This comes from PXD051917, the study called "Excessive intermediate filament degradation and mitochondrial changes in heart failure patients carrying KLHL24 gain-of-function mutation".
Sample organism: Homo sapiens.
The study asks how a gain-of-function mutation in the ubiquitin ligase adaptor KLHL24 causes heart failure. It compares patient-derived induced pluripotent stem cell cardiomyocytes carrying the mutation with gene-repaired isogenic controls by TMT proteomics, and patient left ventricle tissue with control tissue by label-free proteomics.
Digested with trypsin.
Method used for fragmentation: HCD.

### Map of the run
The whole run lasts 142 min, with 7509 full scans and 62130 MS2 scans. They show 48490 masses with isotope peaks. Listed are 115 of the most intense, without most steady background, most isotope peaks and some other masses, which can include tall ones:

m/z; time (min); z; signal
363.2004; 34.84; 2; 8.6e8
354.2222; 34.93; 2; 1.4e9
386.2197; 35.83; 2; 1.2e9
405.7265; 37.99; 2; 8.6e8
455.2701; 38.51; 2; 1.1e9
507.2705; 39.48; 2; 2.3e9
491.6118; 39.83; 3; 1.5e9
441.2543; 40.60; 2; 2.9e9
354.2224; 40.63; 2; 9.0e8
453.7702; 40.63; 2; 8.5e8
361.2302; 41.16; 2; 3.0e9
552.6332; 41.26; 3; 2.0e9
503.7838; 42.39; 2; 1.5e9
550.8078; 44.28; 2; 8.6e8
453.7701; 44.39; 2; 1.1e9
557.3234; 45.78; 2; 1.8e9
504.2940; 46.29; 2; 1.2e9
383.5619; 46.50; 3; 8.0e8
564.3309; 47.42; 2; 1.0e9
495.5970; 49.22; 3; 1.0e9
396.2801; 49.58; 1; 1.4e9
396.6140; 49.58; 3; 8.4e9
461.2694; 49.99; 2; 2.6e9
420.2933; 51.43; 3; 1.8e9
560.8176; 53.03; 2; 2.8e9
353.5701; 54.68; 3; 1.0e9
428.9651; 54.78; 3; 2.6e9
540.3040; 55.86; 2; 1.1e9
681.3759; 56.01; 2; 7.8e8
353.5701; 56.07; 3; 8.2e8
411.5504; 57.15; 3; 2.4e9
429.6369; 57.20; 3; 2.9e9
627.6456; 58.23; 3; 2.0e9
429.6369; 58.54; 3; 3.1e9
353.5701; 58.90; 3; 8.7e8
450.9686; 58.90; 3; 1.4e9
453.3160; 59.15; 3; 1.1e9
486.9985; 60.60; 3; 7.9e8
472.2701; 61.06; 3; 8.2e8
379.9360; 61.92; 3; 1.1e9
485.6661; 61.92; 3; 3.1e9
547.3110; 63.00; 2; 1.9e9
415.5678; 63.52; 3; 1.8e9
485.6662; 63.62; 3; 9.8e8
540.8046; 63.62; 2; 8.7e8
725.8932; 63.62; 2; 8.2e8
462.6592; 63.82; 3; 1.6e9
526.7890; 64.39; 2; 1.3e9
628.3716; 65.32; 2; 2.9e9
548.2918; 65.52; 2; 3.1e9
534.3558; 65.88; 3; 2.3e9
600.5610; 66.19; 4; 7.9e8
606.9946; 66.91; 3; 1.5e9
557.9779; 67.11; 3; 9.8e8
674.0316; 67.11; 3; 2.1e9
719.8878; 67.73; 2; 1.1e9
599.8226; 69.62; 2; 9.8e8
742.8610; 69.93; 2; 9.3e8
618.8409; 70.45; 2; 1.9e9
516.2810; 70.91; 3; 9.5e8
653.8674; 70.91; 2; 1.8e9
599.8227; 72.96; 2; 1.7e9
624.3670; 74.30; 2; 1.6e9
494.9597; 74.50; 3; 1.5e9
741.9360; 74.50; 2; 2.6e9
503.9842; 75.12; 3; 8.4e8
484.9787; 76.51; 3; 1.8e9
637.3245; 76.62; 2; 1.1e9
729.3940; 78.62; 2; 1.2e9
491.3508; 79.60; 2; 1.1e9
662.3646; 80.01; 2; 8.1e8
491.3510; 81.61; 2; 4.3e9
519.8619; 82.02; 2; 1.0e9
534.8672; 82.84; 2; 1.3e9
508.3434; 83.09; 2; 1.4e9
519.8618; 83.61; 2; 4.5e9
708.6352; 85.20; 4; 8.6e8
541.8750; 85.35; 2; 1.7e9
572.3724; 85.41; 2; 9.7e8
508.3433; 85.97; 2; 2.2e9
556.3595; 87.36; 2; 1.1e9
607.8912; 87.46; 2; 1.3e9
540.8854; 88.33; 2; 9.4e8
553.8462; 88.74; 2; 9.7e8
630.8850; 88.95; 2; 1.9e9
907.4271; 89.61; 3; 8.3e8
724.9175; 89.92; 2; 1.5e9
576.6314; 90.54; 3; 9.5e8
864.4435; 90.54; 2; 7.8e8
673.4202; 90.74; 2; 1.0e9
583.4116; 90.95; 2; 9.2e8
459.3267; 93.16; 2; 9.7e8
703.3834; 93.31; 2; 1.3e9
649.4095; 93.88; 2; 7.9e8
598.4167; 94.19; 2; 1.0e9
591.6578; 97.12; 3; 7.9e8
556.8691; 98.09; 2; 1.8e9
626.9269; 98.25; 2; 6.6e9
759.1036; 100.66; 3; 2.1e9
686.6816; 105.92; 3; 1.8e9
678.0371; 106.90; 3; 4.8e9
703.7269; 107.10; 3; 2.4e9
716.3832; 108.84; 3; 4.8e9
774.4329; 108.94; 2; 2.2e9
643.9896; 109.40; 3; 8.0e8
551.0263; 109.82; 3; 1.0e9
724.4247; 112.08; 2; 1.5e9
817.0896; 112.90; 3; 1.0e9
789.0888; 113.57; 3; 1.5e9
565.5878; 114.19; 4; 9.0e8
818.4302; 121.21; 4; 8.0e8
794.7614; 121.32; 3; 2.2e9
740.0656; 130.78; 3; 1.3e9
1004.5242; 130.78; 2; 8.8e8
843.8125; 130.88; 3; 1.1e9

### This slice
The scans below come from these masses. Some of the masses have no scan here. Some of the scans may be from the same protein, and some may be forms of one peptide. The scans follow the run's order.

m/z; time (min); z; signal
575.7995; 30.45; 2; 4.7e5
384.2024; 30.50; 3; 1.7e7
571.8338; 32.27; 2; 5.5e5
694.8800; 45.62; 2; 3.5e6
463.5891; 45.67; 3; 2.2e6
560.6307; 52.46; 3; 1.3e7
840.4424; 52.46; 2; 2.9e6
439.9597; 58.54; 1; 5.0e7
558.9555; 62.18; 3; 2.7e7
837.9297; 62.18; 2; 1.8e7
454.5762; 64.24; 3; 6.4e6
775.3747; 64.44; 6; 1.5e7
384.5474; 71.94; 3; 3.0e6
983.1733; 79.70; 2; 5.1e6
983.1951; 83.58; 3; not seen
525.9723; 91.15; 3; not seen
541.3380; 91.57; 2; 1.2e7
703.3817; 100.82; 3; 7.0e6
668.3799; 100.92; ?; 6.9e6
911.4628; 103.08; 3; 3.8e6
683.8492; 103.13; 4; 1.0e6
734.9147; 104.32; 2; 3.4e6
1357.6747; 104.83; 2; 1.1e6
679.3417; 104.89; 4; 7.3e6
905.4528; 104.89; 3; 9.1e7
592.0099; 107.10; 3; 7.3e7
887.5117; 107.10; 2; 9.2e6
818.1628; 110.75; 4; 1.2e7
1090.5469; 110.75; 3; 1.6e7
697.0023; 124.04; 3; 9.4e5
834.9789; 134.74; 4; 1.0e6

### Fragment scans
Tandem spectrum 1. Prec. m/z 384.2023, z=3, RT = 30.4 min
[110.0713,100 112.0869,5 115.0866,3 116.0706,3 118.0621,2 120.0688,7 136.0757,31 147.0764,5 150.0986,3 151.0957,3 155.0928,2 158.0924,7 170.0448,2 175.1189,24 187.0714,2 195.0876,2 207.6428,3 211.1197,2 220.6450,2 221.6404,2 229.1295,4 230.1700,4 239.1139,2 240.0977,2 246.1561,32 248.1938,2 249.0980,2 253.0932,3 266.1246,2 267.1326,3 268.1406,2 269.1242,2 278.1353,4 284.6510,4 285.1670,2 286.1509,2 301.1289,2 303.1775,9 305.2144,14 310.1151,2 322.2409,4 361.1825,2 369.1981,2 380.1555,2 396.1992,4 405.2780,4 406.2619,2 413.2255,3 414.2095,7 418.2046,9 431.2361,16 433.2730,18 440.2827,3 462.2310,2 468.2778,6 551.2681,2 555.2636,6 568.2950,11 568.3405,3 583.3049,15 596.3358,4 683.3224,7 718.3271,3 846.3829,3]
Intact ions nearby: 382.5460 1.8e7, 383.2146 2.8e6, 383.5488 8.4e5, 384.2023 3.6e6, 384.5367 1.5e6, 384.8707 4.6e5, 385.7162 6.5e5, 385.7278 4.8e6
Peptide: (tmtpro)-QYHGDAR (confidence 0.99)
Protein: Decapping and exoribonuclease protein (DXO, O77932)
Fragment annotation:
175.12 → y1
246.16 → y2
361.18 → y3
418.20 → y4
555.26 → y5
278.14 → y5 2+
718.33 → y6
433.27 → b1
596.34 → b2
158.09 → y1-NH3
229.13 → y2-NH3
405.28 → a1
568.34 → a2
187.07 → int DA
195.09 → int HG
301.13 → int YH
310.12 → int HGD
110.07 → imm. H
112.09 → imm. R-NH3
136.08 → imm. Y
305.21 → cleaved tag

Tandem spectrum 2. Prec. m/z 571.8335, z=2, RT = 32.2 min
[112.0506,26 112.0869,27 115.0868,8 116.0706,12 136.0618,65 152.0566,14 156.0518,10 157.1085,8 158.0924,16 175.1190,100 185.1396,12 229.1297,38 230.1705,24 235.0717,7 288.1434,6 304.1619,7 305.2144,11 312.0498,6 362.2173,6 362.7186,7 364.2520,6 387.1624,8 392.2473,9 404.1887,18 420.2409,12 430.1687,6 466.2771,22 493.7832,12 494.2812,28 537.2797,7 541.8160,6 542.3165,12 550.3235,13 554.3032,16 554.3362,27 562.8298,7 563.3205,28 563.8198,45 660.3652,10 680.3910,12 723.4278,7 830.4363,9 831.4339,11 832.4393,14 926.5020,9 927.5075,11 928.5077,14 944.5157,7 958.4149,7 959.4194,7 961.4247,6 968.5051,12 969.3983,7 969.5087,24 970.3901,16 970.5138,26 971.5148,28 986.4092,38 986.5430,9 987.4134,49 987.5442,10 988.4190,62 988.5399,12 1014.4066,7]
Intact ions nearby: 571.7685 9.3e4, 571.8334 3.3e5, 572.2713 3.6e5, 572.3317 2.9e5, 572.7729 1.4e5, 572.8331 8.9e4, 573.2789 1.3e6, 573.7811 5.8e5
Peptide: (tmtpro)-DRTPPPR (confidence 0.80); other (confidence 0.20)
Protein: Putative ribosomal protein eS26-like (RPS26P11, Q5JNZ5) (or a close relative), if the peptide is right
Fragment annotation:
175.12 → y1
466.28 → y4
723.43 → y6
362.22 → y6 2+
420.24 → b1
157.11 → y1-H2O
158.09 → y1-NH3
660.37 → b3-NH3
392.25 → a1
562.83 → p-H2O 2+
563.32 → p-NH3 2+
112.09 → imm. R-NH3
305.21 → cleaved tag

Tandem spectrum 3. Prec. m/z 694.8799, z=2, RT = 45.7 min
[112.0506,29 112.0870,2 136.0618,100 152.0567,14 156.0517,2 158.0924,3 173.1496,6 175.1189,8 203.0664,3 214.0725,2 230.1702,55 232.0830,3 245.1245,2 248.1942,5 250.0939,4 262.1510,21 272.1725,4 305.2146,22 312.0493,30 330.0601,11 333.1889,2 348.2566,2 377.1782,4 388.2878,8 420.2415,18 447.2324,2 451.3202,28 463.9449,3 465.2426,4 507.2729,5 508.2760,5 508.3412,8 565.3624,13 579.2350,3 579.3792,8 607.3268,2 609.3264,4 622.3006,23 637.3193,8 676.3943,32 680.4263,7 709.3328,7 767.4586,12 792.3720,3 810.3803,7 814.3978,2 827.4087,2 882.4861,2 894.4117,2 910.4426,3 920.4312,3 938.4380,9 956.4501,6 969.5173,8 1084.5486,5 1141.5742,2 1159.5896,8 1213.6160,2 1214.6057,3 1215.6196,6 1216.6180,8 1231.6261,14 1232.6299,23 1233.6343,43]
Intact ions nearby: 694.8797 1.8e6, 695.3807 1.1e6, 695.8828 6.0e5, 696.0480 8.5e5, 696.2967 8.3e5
Peptide: (tmtpro)-DSDSTQK(tmtpro) (confidence 0.99)
Protein: Inactive rhomboid protein 1 (RHBDF1, Q96CC6)
Fragment annotation:
451.32 → y1
579.38 → y2
680.43 → y3
767.46 → y4
882.49 → y5
969.52 → y6
420.24 → b1
507.27 → b2
622.30 → b3
709.33 → b4
810.38 → b5
938.44 → b6
792.37 → b5-H2O
920.43 → b6-H2O
910.44 → a6
305.21 → cleaved tag

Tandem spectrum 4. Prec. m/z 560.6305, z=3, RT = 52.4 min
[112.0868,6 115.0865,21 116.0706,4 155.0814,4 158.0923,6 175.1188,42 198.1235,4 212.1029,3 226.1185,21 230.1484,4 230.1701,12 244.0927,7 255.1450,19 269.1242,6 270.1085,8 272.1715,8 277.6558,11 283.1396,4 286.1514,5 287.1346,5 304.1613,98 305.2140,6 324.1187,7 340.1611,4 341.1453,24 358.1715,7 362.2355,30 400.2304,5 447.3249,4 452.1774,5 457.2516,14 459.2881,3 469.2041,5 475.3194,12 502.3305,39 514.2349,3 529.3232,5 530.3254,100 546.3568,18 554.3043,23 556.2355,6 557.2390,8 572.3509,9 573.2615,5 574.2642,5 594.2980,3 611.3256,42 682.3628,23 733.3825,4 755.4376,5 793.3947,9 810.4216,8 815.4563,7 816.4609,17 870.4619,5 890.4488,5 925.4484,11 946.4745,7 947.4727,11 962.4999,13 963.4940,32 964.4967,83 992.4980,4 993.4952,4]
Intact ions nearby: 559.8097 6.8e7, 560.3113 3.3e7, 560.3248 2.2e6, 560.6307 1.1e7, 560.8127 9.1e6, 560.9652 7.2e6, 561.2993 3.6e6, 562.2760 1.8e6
Peptide: (tmtpro)-GPAPQDQAGPGGAPR (confidence 0.99)
Protein: Putative lipid scramblase CLPTM1 (CLPTM1, O96005)
Fragment annotation:
175.12 → y1
272.17 → y2
400.23 → y4
457.25 → y5
554.30 → y6
277.66 → y6 2+
611.33 → y7
682.36 → y8
810.42 → y9
925.45 → y10
362.24 → b1
459.29 → b2
530.33 → b3
755.44 → b5
870.46 → b6
158.09 → y1-NH3
255.15 → y2-NH3
594.30 → y7-NH3
793.39 → y9-NH3
502.33 → a3
155.08 → int GP
198.12 → int PQ-CO
212.10 → int GPG
226.12 → int PQ
244.09 → int QD
269.12 → int GPGG
283.14 → int AGPG
341.15 → int PQD
469.20 → int PQDQ
112.09 → imm. R-NH3
305.21 → cleaved tag

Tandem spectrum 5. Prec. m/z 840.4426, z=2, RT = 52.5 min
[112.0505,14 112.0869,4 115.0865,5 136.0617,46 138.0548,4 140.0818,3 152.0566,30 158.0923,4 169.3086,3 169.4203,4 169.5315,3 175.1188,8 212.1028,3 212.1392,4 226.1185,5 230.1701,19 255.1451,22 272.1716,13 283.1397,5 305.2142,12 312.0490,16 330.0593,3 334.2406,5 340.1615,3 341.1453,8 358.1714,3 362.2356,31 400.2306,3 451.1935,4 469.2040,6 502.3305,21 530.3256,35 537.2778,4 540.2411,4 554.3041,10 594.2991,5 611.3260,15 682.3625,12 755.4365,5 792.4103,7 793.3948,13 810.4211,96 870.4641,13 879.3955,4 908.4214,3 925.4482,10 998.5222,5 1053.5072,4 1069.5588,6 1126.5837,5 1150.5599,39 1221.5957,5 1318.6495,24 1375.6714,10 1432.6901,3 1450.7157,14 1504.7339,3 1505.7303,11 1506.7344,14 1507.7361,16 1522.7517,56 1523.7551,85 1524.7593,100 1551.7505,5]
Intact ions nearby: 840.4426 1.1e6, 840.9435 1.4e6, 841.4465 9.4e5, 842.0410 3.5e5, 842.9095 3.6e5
The same neutral mass as scan 4, in a different charge state and at about the same time. The peaks in common include scan 4's y1, y2, y4, y6, y7, y8, y9 and y10.
Peptide: (tmtpro)-GPAPQDQAGPGGAPR (confidence 0.99)
Protein: Putative lipid scramblase CLPTM1 (CLPTM1, O96005)
Fragment annotation:
175.12 → y1
272.17 → y2
400.23 → y4
554.30 → y6
611.33 → y7
682.36 → y8
810.42 → y9
925.45 → y10
1053.51 → y11
1150.56 → y12
1221.60 → y13
1318.65 → y14
362.24 → b1
530.33 → b3
755.44 → b5
870.46 → b6
998.52 → b7
1069.56 → b8
1126.58 → b9
158.09 → y1-NH3
255.15 → y2-NH3
537.28 → y6-NH3
594.30 → y7-NH3
793.39 → y9-NH3
908.42 → y10-NH3
334.24 → a1
502.33 → a3
212.10 → int GPG
226.12 → int PQ
283.14 → int AGPG
341.15 → int PQD
469.20 → int PQDQ
540.24 → int PQDQA
112.09 → imm. R-NH3
305.21 → cleaved tag

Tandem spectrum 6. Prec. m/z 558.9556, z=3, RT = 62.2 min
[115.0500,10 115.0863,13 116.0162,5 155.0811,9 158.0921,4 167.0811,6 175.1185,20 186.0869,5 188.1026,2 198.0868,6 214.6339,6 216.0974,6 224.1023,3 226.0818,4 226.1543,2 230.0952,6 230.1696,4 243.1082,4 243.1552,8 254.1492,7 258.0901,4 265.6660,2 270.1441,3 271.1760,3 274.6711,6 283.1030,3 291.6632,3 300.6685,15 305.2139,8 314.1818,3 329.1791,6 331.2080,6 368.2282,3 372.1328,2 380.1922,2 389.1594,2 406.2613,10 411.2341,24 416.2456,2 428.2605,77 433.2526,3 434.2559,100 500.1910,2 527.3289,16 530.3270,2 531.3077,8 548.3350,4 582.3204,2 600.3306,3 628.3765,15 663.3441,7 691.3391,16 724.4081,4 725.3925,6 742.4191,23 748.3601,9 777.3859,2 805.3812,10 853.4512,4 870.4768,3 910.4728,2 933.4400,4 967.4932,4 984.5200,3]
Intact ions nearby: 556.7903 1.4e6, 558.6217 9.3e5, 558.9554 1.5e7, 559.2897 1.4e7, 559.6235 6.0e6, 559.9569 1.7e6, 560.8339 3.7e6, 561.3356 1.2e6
Peptide: (tmtpro)-EPC(cam)GGQNTVPGVR (confidence 0.99)
Protein: Hyaluronan and proteoglycan link protein 1 (HAPLN1, P10915)
Fragment annotation:
175.12 → y1
331.21 → y3
428.26 → y4
214.63 → y4 2+
527.33 → y5
628.38 → y6
742.42 → y7
870.48 → y8
984.52 → y10
434.26 → b1
531.31 → b2
691.34 → b3
748.36 → b4
805.38 → b5
933.44 → b6
158.09 → y1-NH3
314.18 → y3-NH3
411.23 → y4-NH3
724.41 → y7-H2O
725.39 → y7-NH3
853.45 → y8-NH3
910.47 → y9-NH3
967.49 → y10-NH3
406.26 → a1
663.34 → a3
777.39 → a5
115.05 → int GG
155.08 → int PG
186.09 → int GQ
188.10 → int NT-CO
198.09 → int NT-H2O
216.10 → int NT
230.10 → int PC(cam)-CO
243.11 → int QN
254.15 → int VPG
258.09 → int PC(cam)
372.13 → int PC(cam)GG
500.19 → int PC(cam)GGQ
305.21 → cleaved tag

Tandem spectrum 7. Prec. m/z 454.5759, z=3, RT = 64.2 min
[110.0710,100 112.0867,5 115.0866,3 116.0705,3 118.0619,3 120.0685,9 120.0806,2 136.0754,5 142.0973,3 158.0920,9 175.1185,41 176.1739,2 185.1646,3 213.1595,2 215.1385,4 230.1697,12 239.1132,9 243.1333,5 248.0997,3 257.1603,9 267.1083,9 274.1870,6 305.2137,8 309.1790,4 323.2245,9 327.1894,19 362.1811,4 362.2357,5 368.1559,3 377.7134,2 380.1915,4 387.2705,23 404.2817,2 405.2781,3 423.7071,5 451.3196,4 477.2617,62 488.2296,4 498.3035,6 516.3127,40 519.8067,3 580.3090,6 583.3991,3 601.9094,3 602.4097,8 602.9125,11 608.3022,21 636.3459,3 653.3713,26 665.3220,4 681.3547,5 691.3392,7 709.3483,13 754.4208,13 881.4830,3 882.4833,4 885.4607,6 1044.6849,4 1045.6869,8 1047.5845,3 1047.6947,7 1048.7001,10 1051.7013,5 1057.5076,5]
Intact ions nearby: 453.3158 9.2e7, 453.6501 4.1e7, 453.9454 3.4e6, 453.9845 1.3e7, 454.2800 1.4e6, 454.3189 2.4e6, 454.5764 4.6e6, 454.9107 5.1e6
Peptide: (tmtpro)-GDMTHELVR (confidence 0.99)
Protein: Tensin-1 (TNS1, Q9HBL0)
Fragment annotation:
175.12 → y1
274.19 → y2
387.27 → y3
516.31 → y4
653.37 → y5
327.19 → y5 2+
754.42 → y6
377.71 → y6 2+
885.46 → y7
362.24 → b1
477.26 → b2
608.30 → b3
709.35 → b4
423.71 → b5 2+
488.23 → b6 2+
158.09 → y1-NH3
257.16 → y2-NH3
498.30 → y4-H2O
636.35 → y5-NH3
691.34 → b4-H2O
580.31 → a3
681.35 → a4
185.16 → int LV-CO
213.16 → int LV
215.14 → int EL-CO
239.11 → int TH
243.13 → int EL
267.11 → int HE
362.18 → int HEL-H2O
368.16 → int THE
380.19 → int HEL
110.07 → imm. H
112.09 → imm. R-NH3
305.21 → cleaved tag

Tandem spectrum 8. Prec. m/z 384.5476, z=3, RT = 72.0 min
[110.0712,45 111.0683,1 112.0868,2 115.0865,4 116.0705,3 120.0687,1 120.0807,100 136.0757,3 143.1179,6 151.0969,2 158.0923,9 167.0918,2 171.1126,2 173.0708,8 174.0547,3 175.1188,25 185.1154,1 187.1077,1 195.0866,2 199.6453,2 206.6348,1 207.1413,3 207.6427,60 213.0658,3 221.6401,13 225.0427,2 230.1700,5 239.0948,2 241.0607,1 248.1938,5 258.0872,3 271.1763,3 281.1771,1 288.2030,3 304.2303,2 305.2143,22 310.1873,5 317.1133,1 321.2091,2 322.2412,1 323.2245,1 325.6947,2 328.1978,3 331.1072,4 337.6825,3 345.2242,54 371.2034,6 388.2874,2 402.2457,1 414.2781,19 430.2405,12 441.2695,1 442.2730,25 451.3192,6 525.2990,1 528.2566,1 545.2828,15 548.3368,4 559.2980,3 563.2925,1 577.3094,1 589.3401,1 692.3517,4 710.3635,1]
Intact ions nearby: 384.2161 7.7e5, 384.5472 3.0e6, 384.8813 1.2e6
Peptide: (tmtpro)-HFGMLSR (confidence 0.50); other (confidence 0.50)
Protein: Hsp90 co-chaperone Cdc37-like 1 (CDC37L1, Q7L3B6), if the peptide is right
Fragment annotation:
175.12 → y1
563.29 → y5
710.36 → y6
442.27 → b1
221.64 → b1 2+
589.34 → b2
158.09 → y1-NH3
545.28 → y5-H2O
692.35 → y6-H2O
414.28 → a1
110.07 → imm. H
112.09 → imm. R-NH3
120.08 → imm. F
305.21 → cleaved tag

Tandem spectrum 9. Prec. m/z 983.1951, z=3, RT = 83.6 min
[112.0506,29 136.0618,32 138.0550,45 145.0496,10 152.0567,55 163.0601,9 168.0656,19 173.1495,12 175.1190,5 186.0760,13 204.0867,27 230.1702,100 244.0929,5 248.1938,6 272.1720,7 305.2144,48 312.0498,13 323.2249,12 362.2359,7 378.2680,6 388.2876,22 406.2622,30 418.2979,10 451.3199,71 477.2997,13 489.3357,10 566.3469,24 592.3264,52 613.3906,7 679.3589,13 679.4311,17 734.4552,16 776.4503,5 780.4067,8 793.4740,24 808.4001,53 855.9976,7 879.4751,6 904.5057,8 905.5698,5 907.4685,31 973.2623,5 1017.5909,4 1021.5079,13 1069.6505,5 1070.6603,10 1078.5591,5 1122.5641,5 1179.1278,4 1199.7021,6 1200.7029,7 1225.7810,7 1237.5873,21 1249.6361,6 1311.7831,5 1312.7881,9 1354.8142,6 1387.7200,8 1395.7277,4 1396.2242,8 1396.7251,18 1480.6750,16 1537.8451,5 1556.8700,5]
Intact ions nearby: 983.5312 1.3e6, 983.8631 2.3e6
Peptide: (tmtpro)-TADSEVNTDQDIEK(tmtpro)NLDK(tmtpro) (confidence 0.99)
Protein: RING finger protein 214 (RNF214, Q8ND24)
Fragment annotation:
451.32 → y1
566.35 → y2
679.43 → y3
793.47 → y4
1225.78 → y5
613.39 → y5 2+
1354.81 → y6
734.46 → y7 2+
856.00 → y9 2+
406.26 → b1
477.30 → b2
592.33 → b3
679.36 → b4
808.40 → b5
907.47 → b6
1021.51 → b7
1122.56 → b8
1237.59 → b9
1480.68 → b11
776.45 → y4-NH3
904.51 → y10-H2O 2+
378.27 → a1
780.41 → a5
879.48 → a6
244.09 → int DQ
305.21 → cleaved tag

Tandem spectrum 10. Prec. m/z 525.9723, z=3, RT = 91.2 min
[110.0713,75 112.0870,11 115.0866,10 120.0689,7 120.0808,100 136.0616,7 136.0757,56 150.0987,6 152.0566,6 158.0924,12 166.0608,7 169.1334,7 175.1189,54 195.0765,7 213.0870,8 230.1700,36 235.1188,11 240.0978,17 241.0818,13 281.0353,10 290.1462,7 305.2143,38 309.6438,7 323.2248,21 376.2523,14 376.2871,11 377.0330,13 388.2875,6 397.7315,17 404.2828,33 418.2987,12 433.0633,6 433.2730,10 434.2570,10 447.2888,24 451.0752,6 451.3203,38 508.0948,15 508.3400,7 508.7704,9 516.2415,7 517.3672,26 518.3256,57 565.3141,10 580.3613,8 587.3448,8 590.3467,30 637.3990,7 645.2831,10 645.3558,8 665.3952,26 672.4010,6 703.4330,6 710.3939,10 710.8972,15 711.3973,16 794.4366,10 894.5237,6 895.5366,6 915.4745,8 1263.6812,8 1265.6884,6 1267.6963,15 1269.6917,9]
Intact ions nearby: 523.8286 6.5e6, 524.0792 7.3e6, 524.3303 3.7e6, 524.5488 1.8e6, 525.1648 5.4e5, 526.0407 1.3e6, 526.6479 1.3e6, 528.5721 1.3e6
Peptide: (tmtpro)-VRELELELDR (confidence 0.90)
Protein: Protein HEXIM1 (HEXIM1, O94992)
Fragment annotation:
175.12 → y1
290.15 → y2
645.36 → y5
508.77 → y8 2+
404.28 → b1
587.34 → b7 2+
158.09 → y1-NH3
672.40 → b3-NH3
376.29 → a1
112.09 → imm. R-NH3
305.21 → cleaved tag

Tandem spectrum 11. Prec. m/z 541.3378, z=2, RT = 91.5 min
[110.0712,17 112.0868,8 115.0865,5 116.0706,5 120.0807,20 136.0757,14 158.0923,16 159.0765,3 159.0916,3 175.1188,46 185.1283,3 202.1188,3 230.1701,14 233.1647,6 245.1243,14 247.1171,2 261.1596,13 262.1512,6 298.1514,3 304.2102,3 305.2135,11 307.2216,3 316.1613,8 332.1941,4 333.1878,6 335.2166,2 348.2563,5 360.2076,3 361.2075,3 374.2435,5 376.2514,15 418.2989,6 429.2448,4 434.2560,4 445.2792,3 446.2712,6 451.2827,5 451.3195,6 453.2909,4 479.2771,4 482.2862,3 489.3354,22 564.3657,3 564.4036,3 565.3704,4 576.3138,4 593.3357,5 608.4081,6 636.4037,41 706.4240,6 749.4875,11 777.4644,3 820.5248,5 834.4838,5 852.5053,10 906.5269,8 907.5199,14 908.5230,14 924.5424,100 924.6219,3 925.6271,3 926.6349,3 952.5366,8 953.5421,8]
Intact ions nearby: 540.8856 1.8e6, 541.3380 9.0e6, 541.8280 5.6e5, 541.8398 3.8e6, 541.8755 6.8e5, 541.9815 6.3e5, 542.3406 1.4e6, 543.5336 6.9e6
Peptide: (tmtpro)-ALFLASR (confidence 0.99)
Protein: Integrin alpha-5 (ITGA5, P08648)
Fragment annotation:
175.12 → y1
262.15 → y2
333.19 → y3
446.27 → y4
593.34 → y5
706.42 → y6
376.25 → b1
489.34 → b2
636.40 → b3
749.49 → b4
820.52 → b5
158.09 → y1-NH3
245.12 → y2-NH3
316.16 → y3-NH3
429.24 → y4-NH3
576.31 → y5-NH3
348.26 → a1
608.41 → a3
159.08 → int AS
185.13 → int LA
233.16 → int LF-CO
261.16 → int LF
332.19 → int FLA
374.24 → int LFL
445.28 → int LFLA
112.09 → imm. R-NH3
120.08 → imm. F
305.21 → cleaved tag

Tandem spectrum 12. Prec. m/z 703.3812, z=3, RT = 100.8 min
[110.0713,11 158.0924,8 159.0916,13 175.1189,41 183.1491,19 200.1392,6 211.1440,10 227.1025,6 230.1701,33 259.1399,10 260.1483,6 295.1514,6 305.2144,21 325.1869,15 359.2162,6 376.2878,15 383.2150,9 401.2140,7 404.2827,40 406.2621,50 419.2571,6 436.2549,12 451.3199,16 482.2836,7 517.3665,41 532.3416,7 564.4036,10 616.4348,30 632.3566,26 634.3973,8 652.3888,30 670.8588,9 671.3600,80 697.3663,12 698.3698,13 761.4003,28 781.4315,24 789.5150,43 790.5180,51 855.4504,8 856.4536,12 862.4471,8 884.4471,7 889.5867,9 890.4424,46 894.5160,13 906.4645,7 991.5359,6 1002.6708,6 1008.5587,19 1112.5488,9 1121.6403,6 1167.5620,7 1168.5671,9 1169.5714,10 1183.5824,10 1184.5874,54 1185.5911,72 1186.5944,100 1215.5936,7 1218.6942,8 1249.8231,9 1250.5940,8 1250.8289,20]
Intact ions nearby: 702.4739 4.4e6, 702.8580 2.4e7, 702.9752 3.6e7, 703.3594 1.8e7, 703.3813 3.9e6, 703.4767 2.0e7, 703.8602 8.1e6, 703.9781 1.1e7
Peptide: (tmtpro)-TPEEEPLNLEGLVAHR (confidence 0.99)
Protein: Tensin-1 (TNS1, Q9HBL0)
Fragment annotation:
175.12 → y1
383.22 → y3
482.28 → y4
652.39 → y6
781.43 → y7
894.52 → y8
1008.56 → y9
1121.64 → y10
1218.69 → y11
406.26 → b1
632.36 → b3
761.40 → b4
890.44 → b5
158.09 → y1-NH3
295.15 → y2-NH3
991.54 → y9-NH3
862.45 → a5
325.19 → int PLN
110.07 → imm. H
305.21 → cleaved tag

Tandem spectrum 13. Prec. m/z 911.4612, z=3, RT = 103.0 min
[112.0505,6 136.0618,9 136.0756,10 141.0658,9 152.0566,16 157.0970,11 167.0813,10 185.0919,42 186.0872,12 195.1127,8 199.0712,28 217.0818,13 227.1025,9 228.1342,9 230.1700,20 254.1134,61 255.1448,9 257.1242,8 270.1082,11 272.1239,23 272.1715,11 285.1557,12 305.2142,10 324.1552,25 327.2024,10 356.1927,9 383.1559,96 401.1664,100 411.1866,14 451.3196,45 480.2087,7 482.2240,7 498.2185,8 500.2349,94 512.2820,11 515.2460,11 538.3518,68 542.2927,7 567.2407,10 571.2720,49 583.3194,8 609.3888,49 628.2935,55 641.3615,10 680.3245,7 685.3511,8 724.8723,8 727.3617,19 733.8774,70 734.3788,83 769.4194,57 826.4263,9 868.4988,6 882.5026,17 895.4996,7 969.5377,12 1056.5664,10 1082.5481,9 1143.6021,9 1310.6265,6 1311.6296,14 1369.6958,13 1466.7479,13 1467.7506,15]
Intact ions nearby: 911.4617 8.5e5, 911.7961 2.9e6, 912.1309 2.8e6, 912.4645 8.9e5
Peptide: (ac)-AASEVAGVVANAPSPPESSSLC(cam)ASK(tmtpro) (confidence 0.99)
Protein: RING finger protein 214 (RNF214, Q8ND24)
Fragment annotation:
451.32 → y1
538.35 → y2
609.39 → y3
769.42 → y4
882.50 → y5
969.54 → y6
1056.57 → y7
1143.60 → y8
1369.70 → y10
685.35 → y10 2+
1466.75 → y11
733.88 → y11 2+
185.09 → b2
272.12 → b3
401.17 → b4
500.23 → b5
571.27 → b6
628.29 → b7
727.36 → b8
826.43 → b9
1082.55 → b12
724.87 → y11-H2O 2+
167.08 → b2-H2O
254.11 → b3-H2O
383.16 → b4-H2O
482.22 → b5-H2O
157.10 → a2
186.09 → int AN
195.11 → int PP
199.07 → int SE-H2O
217.08 → int SE
227.10 → int PE
228.13 → int VAG
257.12 → int ANA
285.16 → int VAN
324.16 → int PPE
327.20 → int VAGV
356.19 → int VANA
411.19 → int SPPE
498.22 → int PPESS
305.21 → cleaved tag
734.38 → y11 2+ 13C
1467.75 → y11 13C

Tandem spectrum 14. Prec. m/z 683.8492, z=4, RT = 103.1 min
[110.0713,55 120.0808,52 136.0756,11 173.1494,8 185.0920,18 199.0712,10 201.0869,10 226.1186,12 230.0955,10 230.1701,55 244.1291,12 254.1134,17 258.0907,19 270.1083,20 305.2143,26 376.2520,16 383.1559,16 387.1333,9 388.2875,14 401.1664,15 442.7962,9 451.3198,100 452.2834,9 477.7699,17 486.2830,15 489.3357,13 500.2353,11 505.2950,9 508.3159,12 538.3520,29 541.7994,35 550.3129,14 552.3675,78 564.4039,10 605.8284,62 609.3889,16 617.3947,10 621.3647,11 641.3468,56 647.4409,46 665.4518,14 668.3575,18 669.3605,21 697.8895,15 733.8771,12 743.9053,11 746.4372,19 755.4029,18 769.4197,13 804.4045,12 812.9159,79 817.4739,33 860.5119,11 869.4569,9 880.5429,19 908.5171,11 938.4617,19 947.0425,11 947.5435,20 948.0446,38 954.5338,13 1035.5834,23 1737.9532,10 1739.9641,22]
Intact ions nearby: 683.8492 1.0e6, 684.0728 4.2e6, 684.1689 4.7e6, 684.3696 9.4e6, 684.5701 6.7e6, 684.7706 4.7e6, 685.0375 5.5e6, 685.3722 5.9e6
The same neutral mass as scan 13, at another charge and at about the same time. The peaks in common include that scan's b2, b4, b5, y1, y2, y3, y4 and y11 2+.
Peptide: (ac)-AASEVAGVVANAPSPPESSSLC(cam)ASK(tmtpro) (confidence 0.90)
Protein: RING finger protein 214 (RNF214, Q8ND24)
Fragment annotation:
451.32 → y1
538.35 → y2
609.39 → y3
769.42 → y4
733.88 → y11 2+
185.09 → b2
401.17 → b4
500.24 → b5
254.11 → b3-H2O
383.16 → b4-H2O
244.13 → a3
305.21 → cleaved tag

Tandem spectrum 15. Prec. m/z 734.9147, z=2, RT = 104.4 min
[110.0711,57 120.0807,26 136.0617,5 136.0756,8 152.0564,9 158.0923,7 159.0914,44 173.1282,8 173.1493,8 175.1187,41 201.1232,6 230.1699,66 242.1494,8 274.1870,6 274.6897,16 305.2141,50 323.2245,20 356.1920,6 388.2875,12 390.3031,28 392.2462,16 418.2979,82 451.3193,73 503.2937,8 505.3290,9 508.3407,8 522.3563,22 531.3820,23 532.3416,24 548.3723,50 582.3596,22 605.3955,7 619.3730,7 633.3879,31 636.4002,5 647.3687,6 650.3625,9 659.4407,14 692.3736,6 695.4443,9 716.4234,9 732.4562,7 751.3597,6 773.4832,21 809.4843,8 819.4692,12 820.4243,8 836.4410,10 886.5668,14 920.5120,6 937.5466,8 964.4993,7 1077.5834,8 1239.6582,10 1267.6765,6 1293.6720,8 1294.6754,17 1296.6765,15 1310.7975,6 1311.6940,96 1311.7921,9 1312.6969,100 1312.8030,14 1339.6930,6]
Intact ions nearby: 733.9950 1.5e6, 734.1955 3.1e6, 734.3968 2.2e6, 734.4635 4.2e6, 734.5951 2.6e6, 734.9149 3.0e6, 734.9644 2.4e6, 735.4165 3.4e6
Peptide: (tmtpro)-SLQWFGATVR (confidence 0.99)
Protein: Integrin alpha-5 (ITGA5, P08648)
Fragment annotation:
175.12 → y1
274.19 → y2
503.29 → y5
650.36 → y6
836.44 → y7
964.50 → y8
1077.58 → y9
392.25 → b1
505.33 → b2
633.39 → b3
819.47 → b4
158.09 → y1-NH3
605.40 → a3
120.08 → imm. F
159.09 → imm. W
305.21 → cleaved tag
Apparently also in the isolation window: (tmtpro)-LIQNIMK(tmtpro) [z=2] - y1 451.32, b2 531.38, y2 582.36, b3 659.44, y3 695.44, b4 773.48, y4 809.48, b5 886.57, y5 937.55

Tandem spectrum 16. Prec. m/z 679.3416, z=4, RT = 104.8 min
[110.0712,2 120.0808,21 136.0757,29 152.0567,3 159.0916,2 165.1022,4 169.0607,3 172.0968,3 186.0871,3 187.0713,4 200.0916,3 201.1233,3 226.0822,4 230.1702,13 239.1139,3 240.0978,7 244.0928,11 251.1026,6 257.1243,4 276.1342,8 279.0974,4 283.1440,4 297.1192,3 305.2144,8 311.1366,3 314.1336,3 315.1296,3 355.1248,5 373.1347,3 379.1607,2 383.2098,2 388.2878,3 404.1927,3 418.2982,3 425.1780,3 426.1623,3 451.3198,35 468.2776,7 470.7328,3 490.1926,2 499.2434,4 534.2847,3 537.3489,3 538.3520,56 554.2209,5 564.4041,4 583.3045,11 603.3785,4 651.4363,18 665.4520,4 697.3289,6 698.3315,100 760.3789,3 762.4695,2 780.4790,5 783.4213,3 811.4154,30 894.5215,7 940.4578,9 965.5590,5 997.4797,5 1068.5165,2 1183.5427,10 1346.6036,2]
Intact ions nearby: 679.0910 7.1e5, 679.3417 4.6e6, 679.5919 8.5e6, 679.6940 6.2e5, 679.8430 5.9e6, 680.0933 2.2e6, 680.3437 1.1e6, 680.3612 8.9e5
Peptide: (tmtpro)-YDDIEGAN(deam)YFQQANELSK(tmtpro) (confidence 0.90)
Protein: NADH-ubiquinone oxidoreductase 75 kDa subunit, mitochondrial (NDUFS1, P28331)
Fragment annotation:
451.32 → y1
538.35 → y2
651.44 → y3
780.48 → y4
894.52 → y5
965.56 → y6
468.28 → b1
583.30 → b2
698.33 → b3
811.42 → b4
940.46 → b5
997.48 → b6
1068.52 → b7
1183.54 → b8
1346.60 → b9
762.47 → y4-H2O
783.42 → a4
169.06 → int EG-H2O
186.09 → int AN
187.07 → int EG
201.12 → int LS
226.08 → int NE-H2O
244.09 → int NE
251.10 → int N(deam)Y-CO
257.12 → int QQ
276.13 → int FQ
279.10 → int N(deam)Y
283.14 → int YF-CO
297.12 → int ANE-H2O
311.14 → int YF
315.13 → int ANE
373.13 → int EGAN(deam)
404.19 → int FQQ
554.22 → int N(deam)YFQ
120.08 → imm. F
136.08 → imm. Y
305.21 → cleaved tag

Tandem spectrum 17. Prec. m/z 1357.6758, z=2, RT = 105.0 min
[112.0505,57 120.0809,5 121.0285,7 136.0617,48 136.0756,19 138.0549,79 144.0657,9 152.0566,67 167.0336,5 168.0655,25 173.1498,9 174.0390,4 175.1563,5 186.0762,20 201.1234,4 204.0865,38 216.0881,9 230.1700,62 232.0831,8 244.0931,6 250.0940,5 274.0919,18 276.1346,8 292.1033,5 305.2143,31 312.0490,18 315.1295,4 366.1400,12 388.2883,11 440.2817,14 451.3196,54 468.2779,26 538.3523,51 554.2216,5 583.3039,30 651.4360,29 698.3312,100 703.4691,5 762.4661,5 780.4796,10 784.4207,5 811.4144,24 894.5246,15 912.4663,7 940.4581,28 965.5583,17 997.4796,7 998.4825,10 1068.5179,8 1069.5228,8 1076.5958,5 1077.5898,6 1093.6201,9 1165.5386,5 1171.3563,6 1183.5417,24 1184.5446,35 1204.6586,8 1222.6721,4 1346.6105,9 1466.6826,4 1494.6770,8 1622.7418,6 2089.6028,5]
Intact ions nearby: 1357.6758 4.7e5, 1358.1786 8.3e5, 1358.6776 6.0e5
The same neutral mass as scan 16, at another charge and at about the same time. Recurring here: that scan's b8, b9, y1, y2, y3, y4, y5 and y6.
Peptide: (tmtpro)-YDDIEGAN(deam)YFQQANELSK(tmtpro) (confidence 0.99)
Protein: NADH-ubiquinone oxidoreductase 75 kDa subunit, mitochondrial (NDUFS1, P28331)
Fragment annotation:
451.32 → y1
538.35 → y2
651.44 → y3
780.48 → y4
894.52 → y5
965.56 → y6
1093.62 → y7
468.28 → b1
583.30 → b2
698.33 → b3
811.41 → b4
940.46 → b5
997.48 → b6
1068.52 → b7
1183.54 → b8
1346.61 → b9
762.47 → y4-H2O
1076.60 → y7-NH3
1204.66 → y8-NH3
1165.54 → b8-H2O
440.28 → a1
912.47 → a5
201.12 → int LS
244.09 → int NE
276.13 → int FQ
315.13 → int ANE
554.22 → int N(deam)YFQ
120.08 → imm. F
136.08 → imm. Y
305.21 → cleaved tag
1069.52 → b7 13C
1077.59 → y7-NH3 13C
1184.54 → b8 13C

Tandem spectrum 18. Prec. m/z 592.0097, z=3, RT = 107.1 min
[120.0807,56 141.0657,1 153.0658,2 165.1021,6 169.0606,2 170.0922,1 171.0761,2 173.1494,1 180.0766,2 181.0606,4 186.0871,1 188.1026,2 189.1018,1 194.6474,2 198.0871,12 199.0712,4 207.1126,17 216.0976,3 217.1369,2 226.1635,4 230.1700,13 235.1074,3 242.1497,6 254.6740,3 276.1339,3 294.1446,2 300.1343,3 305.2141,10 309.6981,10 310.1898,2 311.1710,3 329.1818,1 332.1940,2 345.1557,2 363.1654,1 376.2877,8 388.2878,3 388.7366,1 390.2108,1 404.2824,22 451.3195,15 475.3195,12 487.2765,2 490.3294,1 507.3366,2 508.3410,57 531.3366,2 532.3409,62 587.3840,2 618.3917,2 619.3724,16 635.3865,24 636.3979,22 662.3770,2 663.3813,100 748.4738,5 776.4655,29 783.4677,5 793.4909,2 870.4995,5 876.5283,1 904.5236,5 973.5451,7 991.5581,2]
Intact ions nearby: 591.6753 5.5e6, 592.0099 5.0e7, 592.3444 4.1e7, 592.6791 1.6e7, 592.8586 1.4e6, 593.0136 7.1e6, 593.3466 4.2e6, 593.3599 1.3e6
Peptide: (tmtpro)-VAGMLQSFQGK(tmtpro) (confidence 0.99)
Protein: NADH-ubiquinone oxidoreductase 75 kDa subunit, mitochondrial (NDUFS1, P28331)
Fragment annotation:
451.32 → y1
226.16 → y1 2+
508.34 → y2
254.67 → y2 2+
636.40 → y3
783.47 → y4
870.50 → y5
404.28 → b1
475.32 → b2
532.34 → b3
663.38 → b4
776.47 → b5
904.52 → b6
991.56 → b7
490.33 → y2-H2O
618.39 → y3-H2O
619.37 → y3-NH3
310.19 → y3-NH3 2+
973.55 → b7-H2O
376.29 → a1
635.39 → a4
748.47 → a5
876.53 → a6
186.09 → int QG
188.10 → int QS-CO
198.09 → int QS-H2O
207.11 → int SF-CO
216.10 → int QS
235.11 → int SF
242.15 → int LQ
276.13 → int FQ
311.17 → int LQS-H2O
329.18 → int LQS
345.16 → int QSF-H2O
363.17 → int QSF
120.08 → imm. F
305.21 → cleaved tag

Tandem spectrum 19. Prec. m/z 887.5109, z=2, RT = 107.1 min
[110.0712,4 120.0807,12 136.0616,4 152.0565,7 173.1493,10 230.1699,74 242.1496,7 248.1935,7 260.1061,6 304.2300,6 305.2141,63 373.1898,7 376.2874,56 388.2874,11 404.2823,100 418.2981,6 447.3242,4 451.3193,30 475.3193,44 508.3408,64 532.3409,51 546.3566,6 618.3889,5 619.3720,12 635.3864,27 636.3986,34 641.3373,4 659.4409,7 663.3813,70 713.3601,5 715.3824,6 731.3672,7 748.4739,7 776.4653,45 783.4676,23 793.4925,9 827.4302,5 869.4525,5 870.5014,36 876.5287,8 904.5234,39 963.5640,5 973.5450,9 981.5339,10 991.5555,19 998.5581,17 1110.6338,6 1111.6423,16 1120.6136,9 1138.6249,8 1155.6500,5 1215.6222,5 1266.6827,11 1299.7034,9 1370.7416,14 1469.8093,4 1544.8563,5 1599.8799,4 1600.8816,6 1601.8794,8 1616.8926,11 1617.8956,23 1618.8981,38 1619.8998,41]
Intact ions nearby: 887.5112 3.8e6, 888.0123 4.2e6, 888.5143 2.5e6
Same neutral mass as scan 18, in a different charge state and at about the same time. Recurring here: scan 18's b5, b6, b7, y1, y2, y3, y4 and y5.
Peptide: (tmtpro)-VAGMLQSFQGK(tmtpro) (confidence 0.99)
Protein: NADH-ubiquinone oxidoreductase 75 kDa subunit, mitochondrial (NDUFS1, P28331)
Fragment annotation:
451.32 → y1
508.34 → y2
636.40 → y3
783.47 → y4
870.50 → y5
998.56 → y6
1111.64 → y7
1299.70 → y9
1370.74 → y10
404.28 → b1
475.32 → b2
532.34 → b3
663.38 → b4
776.47 → b5
904.52 → b6
991.56 → b7
1138.62 → b8
1266.68 → b9
618.39 → y3-H2O
619.37 → y3-NH3
981.53 → y6-NH3
973.55 → b7-H2O
1120.61 → b8-H2O
376.29 → a1
447.32 → a2
635.39 → a4
748.47 → a5
876.53 → a6
963.56 → a7
1110.63 → a8
242.15 → int LQ
260.11 → int AGM
373.19 → int MLQ
120.08 → imm. F
305.21 → cleaved tag

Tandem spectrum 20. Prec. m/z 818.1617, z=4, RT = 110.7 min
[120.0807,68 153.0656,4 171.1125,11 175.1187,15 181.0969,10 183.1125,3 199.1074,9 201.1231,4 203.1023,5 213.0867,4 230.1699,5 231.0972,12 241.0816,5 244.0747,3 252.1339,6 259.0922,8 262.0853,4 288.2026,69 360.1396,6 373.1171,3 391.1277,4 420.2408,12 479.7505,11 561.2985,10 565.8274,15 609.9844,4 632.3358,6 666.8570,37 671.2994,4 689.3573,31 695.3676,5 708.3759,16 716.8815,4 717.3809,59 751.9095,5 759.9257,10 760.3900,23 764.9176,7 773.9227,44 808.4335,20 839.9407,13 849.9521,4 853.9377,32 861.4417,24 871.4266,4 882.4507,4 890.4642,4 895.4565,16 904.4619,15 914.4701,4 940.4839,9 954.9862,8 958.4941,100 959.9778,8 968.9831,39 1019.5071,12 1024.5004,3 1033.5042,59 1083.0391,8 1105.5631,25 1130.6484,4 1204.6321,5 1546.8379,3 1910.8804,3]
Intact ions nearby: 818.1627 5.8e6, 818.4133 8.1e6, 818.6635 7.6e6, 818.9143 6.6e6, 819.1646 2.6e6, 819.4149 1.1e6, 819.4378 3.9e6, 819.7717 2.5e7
Peptide: (tmtpro)-DLLNRVDSDTLC(cam)TEEVFPTAGAGTDLR (confidence 0.99)
Protein: NADH-ubiquinone oxidoreductase 75 kDa subunit, mitochondrial (NDUFS1, P28331)
Fragment annotation:
175.12 → y1
288.20 → y2
561.30 → y5
632.34 → y6
689.36 → y7
760.39 → y8
861.44 → y9
958.49 → y10
479.75 → y10 2+
1105.56 → y11
1204.63 → y12
420.24 → b1
1130.65 → b7
565.83 → b7 2+
666.86 → b9 2+
717.38 → b10 2+
1546.84 → b11
773.92 → b11 2+
853.94 → b12 2+
904.46 → b13 2+
968.98 → b14 2+
1033.50 → b15 2+
1083.04 → b16 2+
940.48 → y10-H2O
708.38 → b10-H2O 2+
764.92 → b11-H2O 2+
895.46 → b13-H2O 2+
959.98 → b14-H2O 2+
1024.50 → b15-H2O 2+
171.11 → int PT-CO
181.10 → int PT-H2O
199.11 → int PT
203.10 → int TE-CO
213.09 → int TE-H2O
231.10 → int TE
241.08 → int EE-H2O
244.07 → int C(cam)T-H2O
259.09 → int EE
262.09 → int C(cam)T
360.14 → int TEE
373.12 → int C(cam)TE-H2O
391.13 → int C(cam)TE
120.08 → imm. F

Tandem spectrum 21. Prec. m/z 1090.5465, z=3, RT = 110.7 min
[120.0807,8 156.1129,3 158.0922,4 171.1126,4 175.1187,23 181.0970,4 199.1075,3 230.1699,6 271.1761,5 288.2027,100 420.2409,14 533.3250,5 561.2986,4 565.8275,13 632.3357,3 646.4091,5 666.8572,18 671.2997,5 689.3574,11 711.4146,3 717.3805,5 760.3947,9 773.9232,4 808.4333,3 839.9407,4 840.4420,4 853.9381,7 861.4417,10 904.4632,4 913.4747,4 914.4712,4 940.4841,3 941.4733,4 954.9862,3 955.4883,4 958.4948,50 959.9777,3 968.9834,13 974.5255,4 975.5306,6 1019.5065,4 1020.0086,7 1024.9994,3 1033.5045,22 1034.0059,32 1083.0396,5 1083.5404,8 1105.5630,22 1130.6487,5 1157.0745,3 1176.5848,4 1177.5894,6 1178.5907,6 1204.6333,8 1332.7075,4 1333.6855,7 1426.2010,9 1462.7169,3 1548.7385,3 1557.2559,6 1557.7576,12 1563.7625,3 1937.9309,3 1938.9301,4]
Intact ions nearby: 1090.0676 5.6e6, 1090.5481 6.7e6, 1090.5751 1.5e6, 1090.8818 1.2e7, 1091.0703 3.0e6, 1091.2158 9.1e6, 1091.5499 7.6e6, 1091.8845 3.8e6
Same neutral mass as scan 20, at another charge and at about the same time. Shared peaks include that scan's y5, y6, y7, y8, y9, y10, y11 and y12.
Peptide: (tmtpro)-DLLNRVDSDTLC(cam)TEEVFPTAGAGTDLR (confidence 0.99)
Protein: NADH-ubiquinone oxidoreductase 75 kDa subunit, mitochondrial (NDUFS1, P28331)
Fragment annotation:
175.12 → y1
288.20 → y2
561.30 → y5
632.34 → y6
689.36 → y7
760.39 → y8
861.44 → y9
958.49 → y10
1105.56 → y11
1204.63 → y12
1333.69 → y13
1462.72 → y14
1563.76 → y15
1937.93 → y18
420.24 → b1
533.33 → b2
646.41 → b3
1130.65 → b7
565.83 → b7 2+
1332.71 → b9
666.86 → b9 2+
717.38 → b10 2+
773.92 → b11 2+
853.94 → b12 2+
904.46 → b13 2+
968.98 → b14 2+
1033.50 → b15 2+
1083.04 → b16 2+
158.09 → y1-NH3
271.18 → y2-NH3
940.48 → y10-H2O
941.47 → y10-NH3
959.98 → b14-H2O 2+
1025.00 → b15-NH3 2+
171.11 → int PT-CO
181.10 → int PT-H2O
199.11 → int PT
120.08 → imm. F
1034.01 → b15 2+ 13C
1083.54 → b16 2+ 13C
1938.93 → y18 13C

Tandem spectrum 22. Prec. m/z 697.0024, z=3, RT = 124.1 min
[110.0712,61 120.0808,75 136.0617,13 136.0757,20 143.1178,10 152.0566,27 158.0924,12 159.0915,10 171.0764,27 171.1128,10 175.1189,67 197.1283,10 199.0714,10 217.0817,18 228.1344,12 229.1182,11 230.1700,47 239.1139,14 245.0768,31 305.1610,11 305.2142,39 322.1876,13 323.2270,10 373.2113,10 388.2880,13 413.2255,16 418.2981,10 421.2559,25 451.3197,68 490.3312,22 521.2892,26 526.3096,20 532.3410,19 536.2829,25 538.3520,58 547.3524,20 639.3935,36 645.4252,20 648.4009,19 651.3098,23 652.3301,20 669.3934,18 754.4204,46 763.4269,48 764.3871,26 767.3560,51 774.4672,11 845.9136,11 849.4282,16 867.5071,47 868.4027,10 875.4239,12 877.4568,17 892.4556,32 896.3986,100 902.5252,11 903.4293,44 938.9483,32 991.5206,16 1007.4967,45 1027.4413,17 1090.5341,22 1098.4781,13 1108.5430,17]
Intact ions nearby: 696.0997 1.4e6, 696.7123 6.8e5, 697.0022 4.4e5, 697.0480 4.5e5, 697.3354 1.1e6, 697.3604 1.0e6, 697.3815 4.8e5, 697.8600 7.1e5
Peptide: (tmtpro)-SEMDEMAVQLDDVFR (confidence 0.99)
Protein: MORC family CW-type zinc finger protein 3 (MORC3, Q14149)
Fragment annotation:
175.12 → y1
322.19 → y2
421.26 → y3
536.28 → y4
651.31 → y5
764.39 → y6
892.46 → y7
991.52 → y8
521.29 → b2
652.33 → b3
767.36 → b4
896.40 → b5
1027.44 → b6
1098.48 → b7
158.09 → y1-NH3
305.16 → y2-NH3
875.42 → y7-NH3
868.40 → a5
120.08 → imm. F
305.21 → cleaved tag

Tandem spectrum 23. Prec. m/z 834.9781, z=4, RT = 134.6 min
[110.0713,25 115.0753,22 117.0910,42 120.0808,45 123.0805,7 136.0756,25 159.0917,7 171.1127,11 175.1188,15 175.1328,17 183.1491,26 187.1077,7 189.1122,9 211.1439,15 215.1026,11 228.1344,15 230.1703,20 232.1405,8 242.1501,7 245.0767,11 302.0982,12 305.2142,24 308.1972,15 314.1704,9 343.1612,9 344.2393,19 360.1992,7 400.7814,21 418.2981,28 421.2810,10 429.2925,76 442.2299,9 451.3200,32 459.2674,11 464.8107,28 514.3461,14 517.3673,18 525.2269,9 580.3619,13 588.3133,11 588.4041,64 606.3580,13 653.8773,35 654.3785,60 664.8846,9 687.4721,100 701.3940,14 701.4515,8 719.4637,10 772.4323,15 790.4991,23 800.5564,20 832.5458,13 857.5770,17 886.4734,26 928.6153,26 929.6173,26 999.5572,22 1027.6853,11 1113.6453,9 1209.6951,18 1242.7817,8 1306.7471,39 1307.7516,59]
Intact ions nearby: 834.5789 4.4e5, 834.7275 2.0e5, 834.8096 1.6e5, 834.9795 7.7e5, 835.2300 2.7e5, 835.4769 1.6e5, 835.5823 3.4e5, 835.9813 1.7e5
Peptide: no reliable match
Part of the spectrum fits: (tmtpro)-IVAVIGAVVDVQFDEGLPPILNALEVQGR [z=4] - y1 175.12, y2 232.14, y3 360.20, y4 459.27, b2 517.37, y5 588.31, b3 588.40, b4 687.47, y6 701.39, y7 772.43, b5 800.56, b6 857.58, y8 886.47, b7 928.62, y9 999.56, b8 1027.69, y11 1209.70, y12 1306.75

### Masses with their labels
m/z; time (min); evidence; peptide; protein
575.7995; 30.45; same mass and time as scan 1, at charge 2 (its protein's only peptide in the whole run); (tmtpro)-QYHGDAR; DXO (rests on one peptide)
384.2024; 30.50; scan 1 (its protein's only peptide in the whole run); (tmtpro)-QYHGDAR; DXO (rests on one peptide)
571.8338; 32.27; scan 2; (tmtpro)-DRTPPPR (uncertain); RPS26P11 (or a close relative), if the peptide is right
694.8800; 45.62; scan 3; (tmtpro)-DSDSTQK(tmtpro); RHBDF1
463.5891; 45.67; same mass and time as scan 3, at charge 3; (tmtpro)-DSDSTQK(tmtpro); RHBDF1
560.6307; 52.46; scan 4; (tmtpro)-GPAPQDQAGPGGAPR; CLPTM1
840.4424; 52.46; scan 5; (tmtpro)-GPAPQDQAGPGGAPR; CLPTM1
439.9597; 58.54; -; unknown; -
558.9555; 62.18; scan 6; (tmtpro)-EPC(cam)GGQNTVPGVR; HAPLN1
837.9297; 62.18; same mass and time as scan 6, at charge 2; (tmtpro)-EPC(cam)GGQNTVPGVR; HAPLN1
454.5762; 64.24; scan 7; (tmtpro)-GDMTHELVR; TNS1
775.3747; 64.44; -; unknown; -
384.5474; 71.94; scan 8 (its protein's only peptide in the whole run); (tmtpro)-HFGMLSR (uncertain); CDC37L1, if the peptide is right (rests on one peptide)
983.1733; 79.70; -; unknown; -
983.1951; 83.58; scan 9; (tmtpro)-TADSEVNTDQDIEK(tmtpro)NLDK(tmtpro); RNF214
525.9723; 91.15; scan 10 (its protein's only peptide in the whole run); (tmtpro)-VRELELELDR; HEXIM1 (rests on one peptide)
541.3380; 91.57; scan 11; (tmtpro)-ALFLASR; ITGA5
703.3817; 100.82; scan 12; (tmtpro)-TPEEEPLNLEGLVAHR; TNS1
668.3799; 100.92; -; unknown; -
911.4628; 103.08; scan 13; (ac)-AASEVAGVVANAPSPPESSSLC(cam)ASK(tmtpro); RNF214
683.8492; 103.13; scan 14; (ac)-AASEVAGVVANAPSPPESSSLC(cam)ASK(tmtpro); RNF214
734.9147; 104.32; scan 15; (tmtpro)-SLQWFGATVR; ITGA5
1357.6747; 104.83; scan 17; (tmtpro)-YDDIEGAN(deam)YFQQANELSK(tmtpro); NDUFS1
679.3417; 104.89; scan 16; (tmtpro)-YDDIEGAN(deam)YFQQANELSK(tmtpro); NDUFS1
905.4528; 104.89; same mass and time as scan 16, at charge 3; (tmtpro)-YDDIEGAN(deam)YFQQANELSK(tmtpro); NDUFS1
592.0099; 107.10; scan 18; (tmtpro)-VAGMLQSFQGK(tmtpro); NDUFS1
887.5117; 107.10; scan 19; (tmtpro)-VAGMLQSFQGK(tmtpro); NDUFS1
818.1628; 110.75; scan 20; (tmtpro)-DLLNRVDSDTLC(cam)TEEVFPTAGAGTDLR; NDUFS1
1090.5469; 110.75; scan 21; (tmtpro)-DLLNRVDSDTLC(cam)TEEVFPTAGAGTDLR; NDUFS1
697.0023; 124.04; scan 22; (tmtpro)-SEMDEMAVQLDDVFR; MORC3
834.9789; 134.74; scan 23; unknown; -

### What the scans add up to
- Scans 7 and 12: 2 peptides of Tensin-1 (TNS1, Q9HBL0). These scans cover residues 985-1000 and 1621-1629 of its 1839 residues.
- Scans 9, 13 and 14: 2 peptides of RING finger protein 214 (RNF214, Q8ND24). These scans cover residues 2-26 and 211-228 of its 703 residues.
- Scans 11 and 15: 2 peptides of Integrin alpha-5 (ITGA5, P08648). These scans cover residues 138-147 and 560-566 of its 1049 residues.
- Scans 16, 17, 18, 19, 20 and 21: 3 peptides of NADH-ubiquinone oxidoreductase 75 kDa subunit, mitochondrial (NDUFS1, P28331). These scans cover residues 326-336, 356-382 and 656-673 of its 727 residues.